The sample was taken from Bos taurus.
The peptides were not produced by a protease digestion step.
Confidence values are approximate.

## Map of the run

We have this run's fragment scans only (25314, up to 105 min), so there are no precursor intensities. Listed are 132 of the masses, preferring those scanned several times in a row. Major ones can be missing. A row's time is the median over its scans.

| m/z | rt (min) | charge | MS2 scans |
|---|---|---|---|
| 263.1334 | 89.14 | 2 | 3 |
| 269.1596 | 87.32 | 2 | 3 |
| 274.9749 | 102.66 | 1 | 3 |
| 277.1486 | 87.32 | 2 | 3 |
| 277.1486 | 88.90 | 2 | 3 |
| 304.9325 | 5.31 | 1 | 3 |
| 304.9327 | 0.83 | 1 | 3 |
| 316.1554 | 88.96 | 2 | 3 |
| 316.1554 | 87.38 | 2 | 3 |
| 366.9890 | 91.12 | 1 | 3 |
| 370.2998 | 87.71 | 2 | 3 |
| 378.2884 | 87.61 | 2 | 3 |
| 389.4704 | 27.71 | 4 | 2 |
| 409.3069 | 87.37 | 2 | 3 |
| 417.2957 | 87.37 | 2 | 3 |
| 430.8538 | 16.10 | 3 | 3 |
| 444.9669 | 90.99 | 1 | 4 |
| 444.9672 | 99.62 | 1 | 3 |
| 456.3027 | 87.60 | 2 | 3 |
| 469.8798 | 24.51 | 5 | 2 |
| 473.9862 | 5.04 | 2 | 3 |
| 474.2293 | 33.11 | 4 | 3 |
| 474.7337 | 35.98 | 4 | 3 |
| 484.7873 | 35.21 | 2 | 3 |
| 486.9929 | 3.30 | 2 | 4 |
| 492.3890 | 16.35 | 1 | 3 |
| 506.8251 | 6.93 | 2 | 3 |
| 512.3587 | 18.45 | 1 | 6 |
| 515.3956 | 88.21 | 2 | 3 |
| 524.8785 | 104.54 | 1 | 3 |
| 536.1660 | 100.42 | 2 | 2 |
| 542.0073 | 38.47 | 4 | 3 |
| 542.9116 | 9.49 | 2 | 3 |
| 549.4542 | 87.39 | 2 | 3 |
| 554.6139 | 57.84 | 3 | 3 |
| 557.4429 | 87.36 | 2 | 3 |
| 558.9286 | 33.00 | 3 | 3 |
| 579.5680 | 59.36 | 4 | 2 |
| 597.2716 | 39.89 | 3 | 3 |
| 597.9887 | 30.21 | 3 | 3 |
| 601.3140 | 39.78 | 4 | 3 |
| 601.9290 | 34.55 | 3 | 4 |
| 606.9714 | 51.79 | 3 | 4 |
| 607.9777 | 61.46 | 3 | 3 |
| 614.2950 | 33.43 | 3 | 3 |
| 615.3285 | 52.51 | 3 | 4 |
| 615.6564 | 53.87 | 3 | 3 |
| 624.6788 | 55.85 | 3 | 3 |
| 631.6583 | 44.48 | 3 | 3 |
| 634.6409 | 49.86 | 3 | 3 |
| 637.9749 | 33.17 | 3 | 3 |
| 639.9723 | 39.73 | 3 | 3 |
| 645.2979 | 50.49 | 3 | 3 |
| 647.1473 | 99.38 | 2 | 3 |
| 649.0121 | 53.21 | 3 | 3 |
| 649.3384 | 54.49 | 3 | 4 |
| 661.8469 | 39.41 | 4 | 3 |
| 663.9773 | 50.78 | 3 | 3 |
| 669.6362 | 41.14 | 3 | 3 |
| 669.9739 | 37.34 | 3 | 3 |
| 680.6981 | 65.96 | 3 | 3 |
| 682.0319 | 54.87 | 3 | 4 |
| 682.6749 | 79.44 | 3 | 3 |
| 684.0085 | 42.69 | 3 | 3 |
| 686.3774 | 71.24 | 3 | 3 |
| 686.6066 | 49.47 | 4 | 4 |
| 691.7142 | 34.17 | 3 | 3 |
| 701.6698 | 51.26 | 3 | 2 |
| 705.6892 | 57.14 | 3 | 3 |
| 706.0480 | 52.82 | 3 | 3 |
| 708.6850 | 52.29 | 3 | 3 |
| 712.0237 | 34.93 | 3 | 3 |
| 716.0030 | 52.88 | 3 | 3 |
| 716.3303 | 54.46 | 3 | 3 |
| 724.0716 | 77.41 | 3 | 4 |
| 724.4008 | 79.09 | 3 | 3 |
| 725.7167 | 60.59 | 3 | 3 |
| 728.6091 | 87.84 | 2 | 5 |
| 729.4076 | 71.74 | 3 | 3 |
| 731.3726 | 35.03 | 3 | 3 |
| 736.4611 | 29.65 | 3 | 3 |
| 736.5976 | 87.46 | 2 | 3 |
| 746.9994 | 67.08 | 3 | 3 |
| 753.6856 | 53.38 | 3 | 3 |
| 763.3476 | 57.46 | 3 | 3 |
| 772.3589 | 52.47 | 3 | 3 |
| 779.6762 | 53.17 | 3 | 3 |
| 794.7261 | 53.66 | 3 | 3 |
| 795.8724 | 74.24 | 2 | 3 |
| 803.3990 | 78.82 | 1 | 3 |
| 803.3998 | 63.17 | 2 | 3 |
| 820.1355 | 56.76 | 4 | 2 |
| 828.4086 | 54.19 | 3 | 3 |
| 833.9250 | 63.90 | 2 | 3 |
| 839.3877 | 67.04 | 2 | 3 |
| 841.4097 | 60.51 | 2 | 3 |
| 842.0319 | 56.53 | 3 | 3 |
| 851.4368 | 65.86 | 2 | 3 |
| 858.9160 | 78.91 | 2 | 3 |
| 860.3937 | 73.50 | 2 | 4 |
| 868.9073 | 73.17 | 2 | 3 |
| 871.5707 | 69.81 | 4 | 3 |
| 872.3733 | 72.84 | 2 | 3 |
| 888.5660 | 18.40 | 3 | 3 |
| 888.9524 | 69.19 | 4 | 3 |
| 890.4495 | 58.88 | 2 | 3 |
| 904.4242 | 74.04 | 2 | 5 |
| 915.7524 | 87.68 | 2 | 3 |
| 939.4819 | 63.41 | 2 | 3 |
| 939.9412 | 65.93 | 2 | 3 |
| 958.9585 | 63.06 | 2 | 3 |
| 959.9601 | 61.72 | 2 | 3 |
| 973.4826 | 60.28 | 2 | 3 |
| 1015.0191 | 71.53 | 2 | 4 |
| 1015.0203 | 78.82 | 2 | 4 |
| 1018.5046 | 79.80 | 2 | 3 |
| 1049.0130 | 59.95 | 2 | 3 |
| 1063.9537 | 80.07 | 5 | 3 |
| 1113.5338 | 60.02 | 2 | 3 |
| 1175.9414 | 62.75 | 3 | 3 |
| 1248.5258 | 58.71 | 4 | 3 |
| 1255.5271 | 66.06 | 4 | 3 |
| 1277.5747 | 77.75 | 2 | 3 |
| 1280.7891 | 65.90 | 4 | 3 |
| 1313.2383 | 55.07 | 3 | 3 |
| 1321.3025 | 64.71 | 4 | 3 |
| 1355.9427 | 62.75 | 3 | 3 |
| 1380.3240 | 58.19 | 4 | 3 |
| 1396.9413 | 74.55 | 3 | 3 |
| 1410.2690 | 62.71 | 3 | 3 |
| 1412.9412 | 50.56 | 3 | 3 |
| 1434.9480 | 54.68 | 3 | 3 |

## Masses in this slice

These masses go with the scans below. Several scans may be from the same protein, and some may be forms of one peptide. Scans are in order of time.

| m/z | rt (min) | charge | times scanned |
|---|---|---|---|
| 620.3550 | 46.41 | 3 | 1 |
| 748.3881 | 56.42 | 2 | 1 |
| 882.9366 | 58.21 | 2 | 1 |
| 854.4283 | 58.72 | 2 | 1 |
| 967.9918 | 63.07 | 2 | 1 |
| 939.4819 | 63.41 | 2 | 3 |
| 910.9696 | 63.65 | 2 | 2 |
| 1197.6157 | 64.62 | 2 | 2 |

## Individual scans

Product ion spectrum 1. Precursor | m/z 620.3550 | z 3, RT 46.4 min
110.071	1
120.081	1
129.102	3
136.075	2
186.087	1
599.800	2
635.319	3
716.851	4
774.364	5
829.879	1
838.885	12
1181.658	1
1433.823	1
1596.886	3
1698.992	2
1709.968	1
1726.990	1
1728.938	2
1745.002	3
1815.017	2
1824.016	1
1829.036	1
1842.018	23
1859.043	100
Assignments: Y immonium (136.075); b10 (1181.658); b12-NH3 (1433.823); b13-NH3 (1596.886); a14 (1698.992); b14-NH3 (1709.968); b14 (1726.990); y14-NH3 (1728.938); precursor (1859.043)
Suggested sequence: LTERLRISPDRIYIN, possible, 60%

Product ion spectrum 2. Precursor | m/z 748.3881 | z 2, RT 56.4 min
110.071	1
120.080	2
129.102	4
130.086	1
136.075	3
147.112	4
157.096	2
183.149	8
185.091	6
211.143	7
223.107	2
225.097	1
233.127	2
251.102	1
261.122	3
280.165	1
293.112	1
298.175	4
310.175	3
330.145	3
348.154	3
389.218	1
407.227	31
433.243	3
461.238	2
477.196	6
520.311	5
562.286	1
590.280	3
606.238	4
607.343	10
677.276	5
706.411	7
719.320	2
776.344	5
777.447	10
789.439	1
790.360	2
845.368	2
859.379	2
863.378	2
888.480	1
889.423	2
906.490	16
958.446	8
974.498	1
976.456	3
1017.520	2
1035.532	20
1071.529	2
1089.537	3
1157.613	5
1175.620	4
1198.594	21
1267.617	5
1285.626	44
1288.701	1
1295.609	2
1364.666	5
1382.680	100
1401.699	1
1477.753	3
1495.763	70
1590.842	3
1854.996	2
Assignments: y1-H2O (129.102); y1-NH3 (130.086); Y immonium (136.075); y1 (147.112); int. PS-CO (157.096); a2 (183.149); int. PS (185.091); b2 (211.143); int. SY-CO (223.107); int. PY-CO (233.127); int. SY (251.102); int. PY (261.122); b3-H2O (280.165); int. YE (293.112); b3 (298.175); y2 (310.175); int. PSY-H2O (330.145); int. PSY (348.154); y3-H2O (389.218); y3 (407.227); a4 (433.243); b4 (461.238); int. PSYE (477.196); y4 (520.311); a5 (562.286); b5 (590.280); int. PSYEE (606.238); y5 (607.343); int. PSYEEA (677.276); y6 (706.411); b6 (719.320); y7 (777.447); b7 (790.360); y8-H2O (888.480); b8 (889.423); y8 (906.490); b9-H2O (958.446); b9 (976.456); y9-H2O (1017.520); y9 (1035.532); b10-H2O (1071.529); b10 (1089.537); y10 (1198.594); y11-H2O (1267.617); y11 (1285.626); y12-H2O (1364.666); y12 (1382.680); precursor (1495.763)
Suggested sequence: LPSYEEAVSLPYK, confident, 99%

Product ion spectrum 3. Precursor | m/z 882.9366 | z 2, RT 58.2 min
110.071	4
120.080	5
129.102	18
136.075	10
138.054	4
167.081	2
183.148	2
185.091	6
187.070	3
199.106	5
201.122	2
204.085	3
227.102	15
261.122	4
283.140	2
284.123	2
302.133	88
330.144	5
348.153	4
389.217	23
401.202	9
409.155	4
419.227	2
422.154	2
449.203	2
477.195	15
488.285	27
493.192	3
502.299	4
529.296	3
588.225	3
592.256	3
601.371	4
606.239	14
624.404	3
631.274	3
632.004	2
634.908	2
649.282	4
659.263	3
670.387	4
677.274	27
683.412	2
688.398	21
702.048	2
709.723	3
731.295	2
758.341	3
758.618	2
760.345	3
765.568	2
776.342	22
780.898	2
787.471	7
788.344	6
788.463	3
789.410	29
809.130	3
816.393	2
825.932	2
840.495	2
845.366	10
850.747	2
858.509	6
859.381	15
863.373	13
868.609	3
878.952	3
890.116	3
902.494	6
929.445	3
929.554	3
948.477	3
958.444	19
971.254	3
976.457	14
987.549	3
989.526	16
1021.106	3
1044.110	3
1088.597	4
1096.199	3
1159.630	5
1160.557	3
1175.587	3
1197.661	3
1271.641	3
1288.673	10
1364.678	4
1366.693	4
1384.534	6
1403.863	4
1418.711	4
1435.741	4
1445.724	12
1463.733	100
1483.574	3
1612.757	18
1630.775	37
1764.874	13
Assignments: Y immonium (136.075); b2-H2O (167.081); b2 (185.091); y2-H2O (187.070); int. PE-CO (199.106); int. SL (201.122); int. PE (227.102); int. PY (261.122); y3-H2O (284.123); y3 (302.133); b3-H2O (330.144); b3 (348.153); int. PYK (389.217); y4 (401.202); int. YEE (422.154); a4 (449.203); b4 (477.195); int. PYKV (488.285); int. YEEA (493.192); int. LPYK (502.299); y5 (529.296); b5-H2O (588.225); b5 (606.239); a6 (649.282); b6-H2O (659.263); b6 (677.274); b7 (776.342); b14++ (780.898); y7 (789.410); b8-H2O (845.366); b8 (863.373); y8 (902.494); b9-H2O (958.444); b9 (976.457); y9 (989.526); y10 (1088.597); y11 (1159.630); y12-NH3 (1271.641); y12 (1288.673); b12 (1364.678); a13 (1435.741); b13-H2O (1445.724); b13 (1463.733)
Suggested sequence: PSYEEAVSLPYKVPEG, confident, 99%

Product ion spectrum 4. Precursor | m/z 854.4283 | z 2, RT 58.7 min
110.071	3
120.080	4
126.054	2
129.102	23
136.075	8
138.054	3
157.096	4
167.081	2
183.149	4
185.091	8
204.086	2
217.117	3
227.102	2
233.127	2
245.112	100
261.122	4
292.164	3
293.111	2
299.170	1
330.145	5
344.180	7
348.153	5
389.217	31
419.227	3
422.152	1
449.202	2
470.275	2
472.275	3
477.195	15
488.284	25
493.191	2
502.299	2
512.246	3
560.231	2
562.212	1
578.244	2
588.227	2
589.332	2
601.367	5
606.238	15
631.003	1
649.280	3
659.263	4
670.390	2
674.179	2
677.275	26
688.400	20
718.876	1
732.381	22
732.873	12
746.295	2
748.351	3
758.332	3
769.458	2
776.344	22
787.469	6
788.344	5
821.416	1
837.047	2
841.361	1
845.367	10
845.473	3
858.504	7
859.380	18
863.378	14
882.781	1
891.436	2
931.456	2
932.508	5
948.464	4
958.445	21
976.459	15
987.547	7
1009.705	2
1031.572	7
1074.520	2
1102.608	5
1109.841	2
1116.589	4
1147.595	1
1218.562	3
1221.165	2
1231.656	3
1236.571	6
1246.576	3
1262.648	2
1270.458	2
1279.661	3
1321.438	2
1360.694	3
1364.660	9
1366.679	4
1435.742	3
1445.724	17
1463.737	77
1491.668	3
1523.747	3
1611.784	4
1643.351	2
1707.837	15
Against scan 3, the neutral mass is about 57.02 Da lighter. Recurring here: that scan's b4, b5, b6, b7, b8, b9, b12 and b13. Moved by the same mass: that scan's y3 to 245.112 (y2 here), y4 to 344.180 (y3 here), y5 to 472.275 (y4 here), y8 to 845.473 (y7 here), y9 to 932.508 (y8 here).
Assignments: Y immonium (136.075); a2 (157.096); b2-H2O (167.081); b2 (185.091); y2-H2O (227.102); int. PY-CO (233.127); y2 (245.112); int. PY (261.122); int. YK (292.164); int. YE (293.111); b3-H2O (330.145); y3 (344.180); b3 (348.153); int. PYK (389.217); int. YEE (422.152); a4 (449.202); y4 (472.275); b4 (477.195); int. PYKV (488.284); int. YEEA (493.191); int. LPYK (502.299); a5 (578.244); b5-H2O (588.227); b5 (606.238); a6 (649.280); b6-H2O (659.263); b6 (677.275); a7 (748.351); b7-H2O (758.332); b7 (776.344); b8-H2O (845.367); y7 (845.473); b8 (863.378); y8 (932.508); a9 (948.464); b9-H2O (958.445); b9 (976.459); y9 (1031.572); y10 (1102.608); b11-H2O (1218.562); y11 (1231.656); b11 (1236.571); y12 (1360.694); b12 (1364.660); a13 (1435.742); b13-H2O (1445.724); b13 (1463.737); y13 (1523.747); precursor (1707.837)
Suggested sequence: PSYEEAVSLPYKVPE, confident, 99%

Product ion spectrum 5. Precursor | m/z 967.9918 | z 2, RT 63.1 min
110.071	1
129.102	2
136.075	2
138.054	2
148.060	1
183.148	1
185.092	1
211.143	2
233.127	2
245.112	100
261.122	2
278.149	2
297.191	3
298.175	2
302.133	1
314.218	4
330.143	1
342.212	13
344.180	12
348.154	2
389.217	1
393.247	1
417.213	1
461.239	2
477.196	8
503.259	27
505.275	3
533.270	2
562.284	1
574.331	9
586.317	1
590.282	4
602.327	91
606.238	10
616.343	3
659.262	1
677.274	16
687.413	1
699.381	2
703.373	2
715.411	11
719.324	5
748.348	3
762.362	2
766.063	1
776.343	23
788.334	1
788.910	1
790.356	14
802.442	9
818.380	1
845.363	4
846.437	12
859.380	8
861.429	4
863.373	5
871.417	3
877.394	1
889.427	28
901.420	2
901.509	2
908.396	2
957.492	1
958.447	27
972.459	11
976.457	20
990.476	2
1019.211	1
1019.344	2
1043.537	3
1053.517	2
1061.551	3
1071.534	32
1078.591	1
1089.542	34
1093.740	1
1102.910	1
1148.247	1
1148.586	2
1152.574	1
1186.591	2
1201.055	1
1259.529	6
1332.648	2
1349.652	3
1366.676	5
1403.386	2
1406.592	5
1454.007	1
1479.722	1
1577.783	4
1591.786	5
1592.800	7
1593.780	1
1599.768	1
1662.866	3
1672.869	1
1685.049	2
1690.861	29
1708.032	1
Against scan 2, the neutral mass is about 439.21 Da heavier. Recurring here: that scan's b3, b4, b5, b6, b7, b8, b9 and b10. Moved by the same mass: scan 2's y1 to 586.317 (y6 here), y3 to 846.437 (y8 here).
Assignments: Y immonium (136.075); a2 (183.148); b2 (211.143); b3 (298.175); int. PSY-H2O (330.143); int. PSY (348.154); int. PYK (389.217); b4 (461.239); int. PSYE (477.196); a5 (562.284); y6 (586.317); b5 (590.282); int. PSYEE (606.238); int. PSYEEA (677.274); b6 (719.324); a7 (762.362); b14++ (788.910); b7 (790.356); y8 (846.437); a8 (861.429); b8-H2O (871.417); b8 (889.427); b9-H2O (958.447); b9 (976.457); a10 (1061.551); b10-H2O (1071.534); b10 (1089.542); b11 (1186.591); b12 (1349.652)
Suggested sequence: LPSYEEAVSLPYKVPEGG, probable, 95%

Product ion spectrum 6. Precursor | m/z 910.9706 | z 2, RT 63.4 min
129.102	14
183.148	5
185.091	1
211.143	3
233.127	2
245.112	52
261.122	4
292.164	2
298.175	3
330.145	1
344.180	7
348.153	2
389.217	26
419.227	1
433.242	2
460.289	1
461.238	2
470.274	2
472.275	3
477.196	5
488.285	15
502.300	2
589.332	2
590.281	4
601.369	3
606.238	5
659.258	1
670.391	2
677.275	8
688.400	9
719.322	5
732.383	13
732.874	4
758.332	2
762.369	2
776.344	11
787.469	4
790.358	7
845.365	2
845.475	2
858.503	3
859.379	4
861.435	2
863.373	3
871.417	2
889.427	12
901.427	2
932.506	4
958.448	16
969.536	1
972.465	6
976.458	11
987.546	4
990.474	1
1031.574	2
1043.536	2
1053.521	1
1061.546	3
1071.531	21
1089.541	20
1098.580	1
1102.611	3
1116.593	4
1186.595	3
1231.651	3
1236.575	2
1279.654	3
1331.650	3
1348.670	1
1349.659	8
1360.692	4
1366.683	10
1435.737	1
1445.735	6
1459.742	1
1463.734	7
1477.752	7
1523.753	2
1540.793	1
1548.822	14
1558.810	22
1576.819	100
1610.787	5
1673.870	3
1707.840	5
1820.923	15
Against scan 4, the neutral mass is about 113.08 Da heavier. The peaks in common include that scan's y4, y7, y8, y9, y10, y11, y12 and y13. Shifted by that mass: that scan's b2 to 298.175 (b3 here), b3 to 461.238 (b4 here), b4 to 590.281 (b5 here), b5 to 719.322 (b6 here), b6 to 790.358 (b7 here).
Assignments: a2 (183.148); int. PS (185.091); b2 (211.143); int. PY-CO (233.127); y2 (245.112); int. PY (261.122); int. YK (292.164); b3 (298.175); int. PSY-H2O (330.145); y3 (344.180); int. PSY (348.153); int. PYK (389.217); a4 (433.242); b4 (461.238); y4 (472.275); int. PSYE (477.196); int. PYKV (488.285); int. LPYK (502.300); b5 (590.281); int. PSYEE (606.238); int. PSYEEA (677.275); b6 (719.322); y6 (732.383); b7 (790.358); y7 (845.475); a8 (861.435); b8-H2O (871.417); b8 (889.427); y8 (932.506); b9-H2O (958.448); b9 (976.458); y9 (1031.574); a10 (1061.546); b10-H2O (1071.531); b10 (1089.541); y10 (1102.611); b11 (1186.595); y11 (1231.651); b12-H2O (1331.650); b12 (1349.659); y12 (1360.692); b13-H2O (1459.742); b13 (1477.752); y13 (1523.753); a14 (1548.822); b14-H2O (1558.810); b14 (1576.819); y14 (1610.787); b15 (1673.870); y15 (1707.840); precursor (1820.923)
Suggested sequence: LPSYEEAVSLPYKVPE, confident, 99%

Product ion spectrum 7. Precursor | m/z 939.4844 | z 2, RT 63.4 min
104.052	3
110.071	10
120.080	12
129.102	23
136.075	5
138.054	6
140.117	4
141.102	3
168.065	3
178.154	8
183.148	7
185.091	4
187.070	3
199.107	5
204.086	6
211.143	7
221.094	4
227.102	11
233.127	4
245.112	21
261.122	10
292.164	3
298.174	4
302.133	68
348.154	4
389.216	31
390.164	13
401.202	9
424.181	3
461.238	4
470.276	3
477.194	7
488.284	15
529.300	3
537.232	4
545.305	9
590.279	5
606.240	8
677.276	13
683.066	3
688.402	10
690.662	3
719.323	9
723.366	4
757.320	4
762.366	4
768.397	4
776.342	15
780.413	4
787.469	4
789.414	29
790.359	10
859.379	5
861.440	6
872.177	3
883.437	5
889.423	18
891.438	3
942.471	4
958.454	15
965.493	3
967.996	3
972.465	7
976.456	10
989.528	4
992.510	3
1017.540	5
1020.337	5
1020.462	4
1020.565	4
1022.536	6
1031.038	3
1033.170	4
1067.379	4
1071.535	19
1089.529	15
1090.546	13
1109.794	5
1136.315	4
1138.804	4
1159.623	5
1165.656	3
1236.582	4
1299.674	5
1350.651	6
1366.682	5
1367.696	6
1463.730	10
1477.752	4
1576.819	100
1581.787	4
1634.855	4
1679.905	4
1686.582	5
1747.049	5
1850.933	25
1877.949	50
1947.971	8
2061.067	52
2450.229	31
Relative to scan 5, the neutral mass is about 57.01 Da lighter. Recurring here: that scan's b3, b4, b5, b6, b7, b8, b9 and b10. Shifted by that mass: scan 5's y6 to 529.300 (y5 here), y8 to 789.414 (y7 here).
Assignments: Y immonium (136.075); a2 (183.148); y2-H2O (187.070); b2 (211.143); b3 (298.174); y3 (302.133); int. PSY (348.154); int. PYK (389.216); y4 (401.202); b4 (461.238); int. PSYE (477.194); int. PYKV (488.284); y5 (529.300); b5 (590.279); int. PSYEE (606.240); int. PSYEEA (677.276); b6 (719.323); a7 (762.366); y7 (789.414); b7 (790.359); b8 (889.423); b9-H2O (958.454); b9 (976.456); y9 (989.528); b10-H2O (1071.535); b10 (1089.529); y11 (1159.623); b13 (1477.752); b14 (1576.819); precursor (1877.949)
Suggested sequence: LPSYEEAVSLPYKVPEG, confident, 98%

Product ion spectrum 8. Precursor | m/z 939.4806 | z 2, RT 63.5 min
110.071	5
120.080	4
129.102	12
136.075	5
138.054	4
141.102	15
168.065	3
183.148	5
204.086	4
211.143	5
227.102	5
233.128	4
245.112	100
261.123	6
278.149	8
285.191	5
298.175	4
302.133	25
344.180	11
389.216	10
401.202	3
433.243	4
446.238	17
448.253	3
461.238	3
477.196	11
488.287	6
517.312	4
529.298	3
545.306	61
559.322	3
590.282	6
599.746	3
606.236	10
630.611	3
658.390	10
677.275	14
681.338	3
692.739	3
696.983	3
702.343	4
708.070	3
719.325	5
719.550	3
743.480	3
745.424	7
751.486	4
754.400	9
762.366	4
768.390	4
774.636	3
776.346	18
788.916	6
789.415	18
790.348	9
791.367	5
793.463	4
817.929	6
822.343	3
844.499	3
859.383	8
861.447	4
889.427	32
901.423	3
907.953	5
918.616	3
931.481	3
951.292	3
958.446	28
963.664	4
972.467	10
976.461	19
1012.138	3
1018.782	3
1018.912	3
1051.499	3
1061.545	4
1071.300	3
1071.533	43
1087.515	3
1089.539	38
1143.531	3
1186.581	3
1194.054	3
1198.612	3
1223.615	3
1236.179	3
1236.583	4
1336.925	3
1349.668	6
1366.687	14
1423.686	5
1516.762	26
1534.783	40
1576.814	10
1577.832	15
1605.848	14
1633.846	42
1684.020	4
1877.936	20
The same precursor as scan 7 and at about the same time. Shared peaks include that scan's b8, b9, b10, b14, y3, y4, y5 and y7.
Assignments: Y immonium (136.075); a2 (183.148); b2 (211.143); b3 (298.175); y3 (302.133); int. PYK (389.216); y4 (401.202); a4 (433.243); b4 (461.238); int. PSYE (477.196); int. PYKV (488.287); y5 (529.298); b5 (590.282); int. PSYEE (606.236); int. PSYEEA (677.275); b6 (719.325); a7 (762.366); b14++ (788.916); y7 (789.415); b7 (790.348); b8 (889.427); b9-H2O (958.446); b9 (976.461); a10 (1061.545); b10-H2O (1071.533); b10 (1089.539); b11 (1186.581); b12 (1349.668); b14 (1576.814); precursor (1877.936)
Suggested sequence: LPSYEEAVSLPYKVPEG, probable, 95%

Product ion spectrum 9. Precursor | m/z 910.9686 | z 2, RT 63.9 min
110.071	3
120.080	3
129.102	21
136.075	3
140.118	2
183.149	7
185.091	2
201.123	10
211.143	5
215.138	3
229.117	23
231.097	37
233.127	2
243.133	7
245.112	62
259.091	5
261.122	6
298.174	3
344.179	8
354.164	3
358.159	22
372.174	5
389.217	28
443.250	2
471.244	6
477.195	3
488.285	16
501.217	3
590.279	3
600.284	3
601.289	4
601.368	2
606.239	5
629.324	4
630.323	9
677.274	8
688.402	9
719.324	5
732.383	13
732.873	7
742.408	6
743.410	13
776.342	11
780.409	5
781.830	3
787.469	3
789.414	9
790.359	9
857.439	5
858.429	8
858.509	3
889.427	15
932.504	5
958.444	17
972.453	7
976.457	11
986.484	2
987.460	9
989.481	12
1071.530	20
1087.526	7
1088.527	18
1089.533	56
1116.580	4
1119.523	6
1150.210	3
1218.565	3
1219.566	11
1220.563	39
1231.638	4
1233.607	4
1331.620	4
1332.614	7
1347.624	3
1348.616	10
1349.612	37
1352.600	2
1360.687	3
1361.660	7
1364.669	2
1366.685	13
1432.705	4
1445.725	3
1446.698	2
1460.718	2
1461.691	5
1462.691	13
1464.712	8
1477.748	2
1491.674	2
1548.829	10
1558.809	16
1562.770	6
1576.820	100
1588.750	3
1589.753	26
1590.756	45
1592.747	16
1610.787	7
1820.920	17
Same precursor as scan 6. Recurring here: that scan's b13, b14, y2, y3, y6, y8, y12 and y14.
Assignments: Y immonium (136.075); a2 (183.149); b2 (211.143); y2 (245.112); b3 (298.174); y3 (344.179); int. PYK (389.217); int. PSYE (477.195); int. PYKV (488.285); b5 (590.279); int. PSYEE (606.239); int. PSYEEA (677.274); b6 (719.324); y6 (732.383); b7 (790.359); b8 (889.427); y8 (932.504); b9-H2O (958.444); b9 (976.457); b10-H2O (1071.530); b10 (1089.533); y12 (1360.687); b13-NH3 (1460.718); b13 (1477.748); a14 (1548.829); b14-H2O (1558.809); b14 (1576.820); y14 (1610.787); precursor (1820.920)
Suggested sequence: LPSYEEAVSLPYKVPE, confident, 98%
Likely co-fragmented peptide: VEELEMTEDIRLEPD [z=2] - b2 (229.117); y2 (231.097); b3 (358.159); b4 (471.244); b5 (600.284); y5 (629.324); y6 (742.408); y9 (1087.526); y10 (1218.565)

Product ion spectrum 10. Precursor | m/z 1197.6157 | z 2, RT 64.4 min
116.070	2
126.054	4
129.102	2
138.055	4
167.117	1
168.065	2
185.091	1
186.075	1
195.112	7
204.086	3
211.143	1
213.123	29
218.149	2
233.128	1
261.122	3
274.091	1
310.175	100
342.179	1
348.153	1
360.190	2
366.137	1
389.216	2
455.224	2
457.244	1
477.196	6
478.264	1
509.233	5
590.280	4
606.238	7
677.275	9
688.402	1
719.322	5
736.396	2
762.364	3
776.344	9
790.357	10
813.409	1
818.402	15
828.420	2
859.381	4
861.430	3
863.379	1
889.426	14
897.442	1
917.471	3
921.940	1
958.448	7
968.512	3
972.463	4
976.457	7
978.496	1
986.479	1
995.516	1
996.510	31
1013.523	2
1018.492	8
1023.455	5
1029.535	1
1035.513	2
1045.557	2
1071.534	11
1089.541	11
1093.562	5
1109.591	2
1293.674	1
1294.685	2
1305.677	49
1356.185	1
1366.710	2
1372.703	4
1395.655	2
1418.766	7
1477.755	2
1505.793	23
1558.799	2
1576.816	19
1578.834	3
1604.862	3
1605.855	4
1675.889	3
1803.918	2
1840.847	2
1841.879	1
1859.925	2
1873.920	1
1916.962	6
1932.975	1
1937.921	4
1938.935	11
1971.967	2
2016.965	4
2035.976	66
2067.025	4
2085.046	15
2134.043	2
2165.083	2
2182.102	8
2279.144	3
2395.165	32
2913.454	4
Compared with scan 5, this peptide measures about 459.25 Da heavier. Recurring here: that scan's b2, b5, b6, b7, b8, b9 and b10. Moved by the same mass: scan 5's y6 to 1045.557 (y11 here), y8 to 1305.677 (y13 here).
Assignments: y1 (116.070); int. PS (185.091); y2-H2O (195.112); b2 (211.143); y2 (213.123); y3 (310.175); int. PSY (348.153); int. PYK (389.216); int. PSYE (477.196); y5 (478.264); int. PEGGPA (509.233); b5 (590.280); int. PSYEE (606.238); int. PSYEEA (677.275); b6 (719.322); a7 (762.364); b7 (790.357); y9 (818.402); a8 (861.430); b8 (889.426); y10 (917.471); b9-H2O (958.448); b9 (976.457); y11 (1045.557); b10-H2O (1071.534); b10 (1089.541); y13 (1305.677); y14 (1418.766); b13 (1477.755); y15 (1505.793); b14-H2O (1558.799); b14 (1576.816); y16 (1604.862); y16 isotope (1605.855); y17 (1675.889); b17 (1859.925); b18 (1916.962); b20-H2O (2067.025); b20 (2085.046); b21-NH3 (2165.083); b21 (2182.102); b22 (2279.144)
Suggested sequence: LPSYEEAVSLPYKVPEGGPAPPP, confident, 99%
Likely co-fragmented peptide: YPVPPPYSVATSLPTYDEAEKA [z=2] - y2 (218.149); b2 (261.122); b3 (360.190); b4 (457.244); y9 (1023.455); b13 (1372.703); y13 (1395.655); y17 (1841.879); y18 (1938.935); y19 (2035.976)

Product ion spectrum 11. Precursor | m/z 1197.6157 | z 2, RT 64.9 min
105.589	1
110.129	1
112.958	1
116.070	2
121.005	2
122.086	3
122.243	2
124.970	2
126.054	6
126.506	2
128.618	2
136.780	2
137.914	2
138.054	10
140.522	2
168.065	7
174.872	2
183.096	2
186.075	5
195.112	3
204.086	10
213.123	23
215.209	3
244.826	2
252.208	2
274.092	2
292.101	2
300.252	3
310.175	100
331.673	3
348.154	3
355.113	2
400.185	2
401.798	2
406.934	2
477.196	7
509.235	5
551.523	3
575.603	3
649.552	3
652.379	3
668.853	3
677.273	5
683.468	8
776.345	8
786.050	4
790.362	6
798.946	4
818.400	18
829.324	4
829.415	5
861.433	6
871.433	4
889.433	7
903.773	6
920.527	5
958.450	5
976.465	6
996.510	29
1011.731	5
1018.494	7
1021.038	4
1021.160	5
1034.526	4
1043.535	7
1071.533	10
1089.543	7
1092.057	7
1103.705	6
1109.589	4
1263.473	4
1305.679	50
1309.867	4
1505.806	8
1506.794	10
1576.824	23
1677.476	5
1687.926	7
The same precursor as scan 10. Shared peaks include that scan's b10, b14, y1, y2, y3, y9, y13 and y15.
Assignments: y1 (116.070); y2-H2O (195.112); y2 (213.123); y3 (310.175); int. PSY (348.154); int. PSYE (477.196); int. PEGGPA (509.235); int. PSYEEA (677.273); b7 (790.362); y9 (818.400); a8 (861.433); b8 (889.433); b9-H2O (958.450); b9 (976.465); b20-NH3++ (1034.526); b10-H2O (1071.533); b10 (1089.543); y13 (1305.679); y15 (1505.806); b14 (1576.824)
Suggested sequence: LPSYEEAVSLPYKVPEGGPAPPP, probable, 90%

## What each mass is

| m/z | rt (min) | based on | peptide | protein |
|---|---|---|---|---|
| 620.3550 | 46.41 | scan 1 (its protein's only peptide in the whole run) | LTERLRISPDRIYIN (uncertain) | MIF, if the peptide is right (rests on one peptide) |
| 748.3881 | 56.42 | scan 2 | LPSYEEAVSLPYK | LAPTM5 |
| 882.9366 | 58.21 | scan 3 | PSYEEAVSLPYKVPEG | LAPTM5 |
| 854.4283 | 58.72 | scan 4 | PSYEEAVSLPYKVPE | LAPTM5 |
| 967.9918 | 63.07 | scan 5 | LPSYEEAVSLPYKVPEGG | LAPTM5 |
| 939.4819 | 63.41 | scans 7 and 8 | LPSYEEAVSLPYKVPEG | LAPTM5 |
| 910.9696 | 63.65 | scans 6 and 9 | LPSYEEAVSLPYKVPE | LAPTM5 |
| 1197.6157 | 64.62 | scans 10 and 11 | LPSYEEAVSLPYKVPEGGPAPPP | LAPTM5 |

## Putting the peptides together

- Scans 2, 3, 4, 5, 6, 7, 8, 9, 10 and 11: 7 peptides of Lysosomal-associated transmembrane protein 5 (LAPTM5, Q2KJA5). These scans cover residues 238-260 of its 264 residues.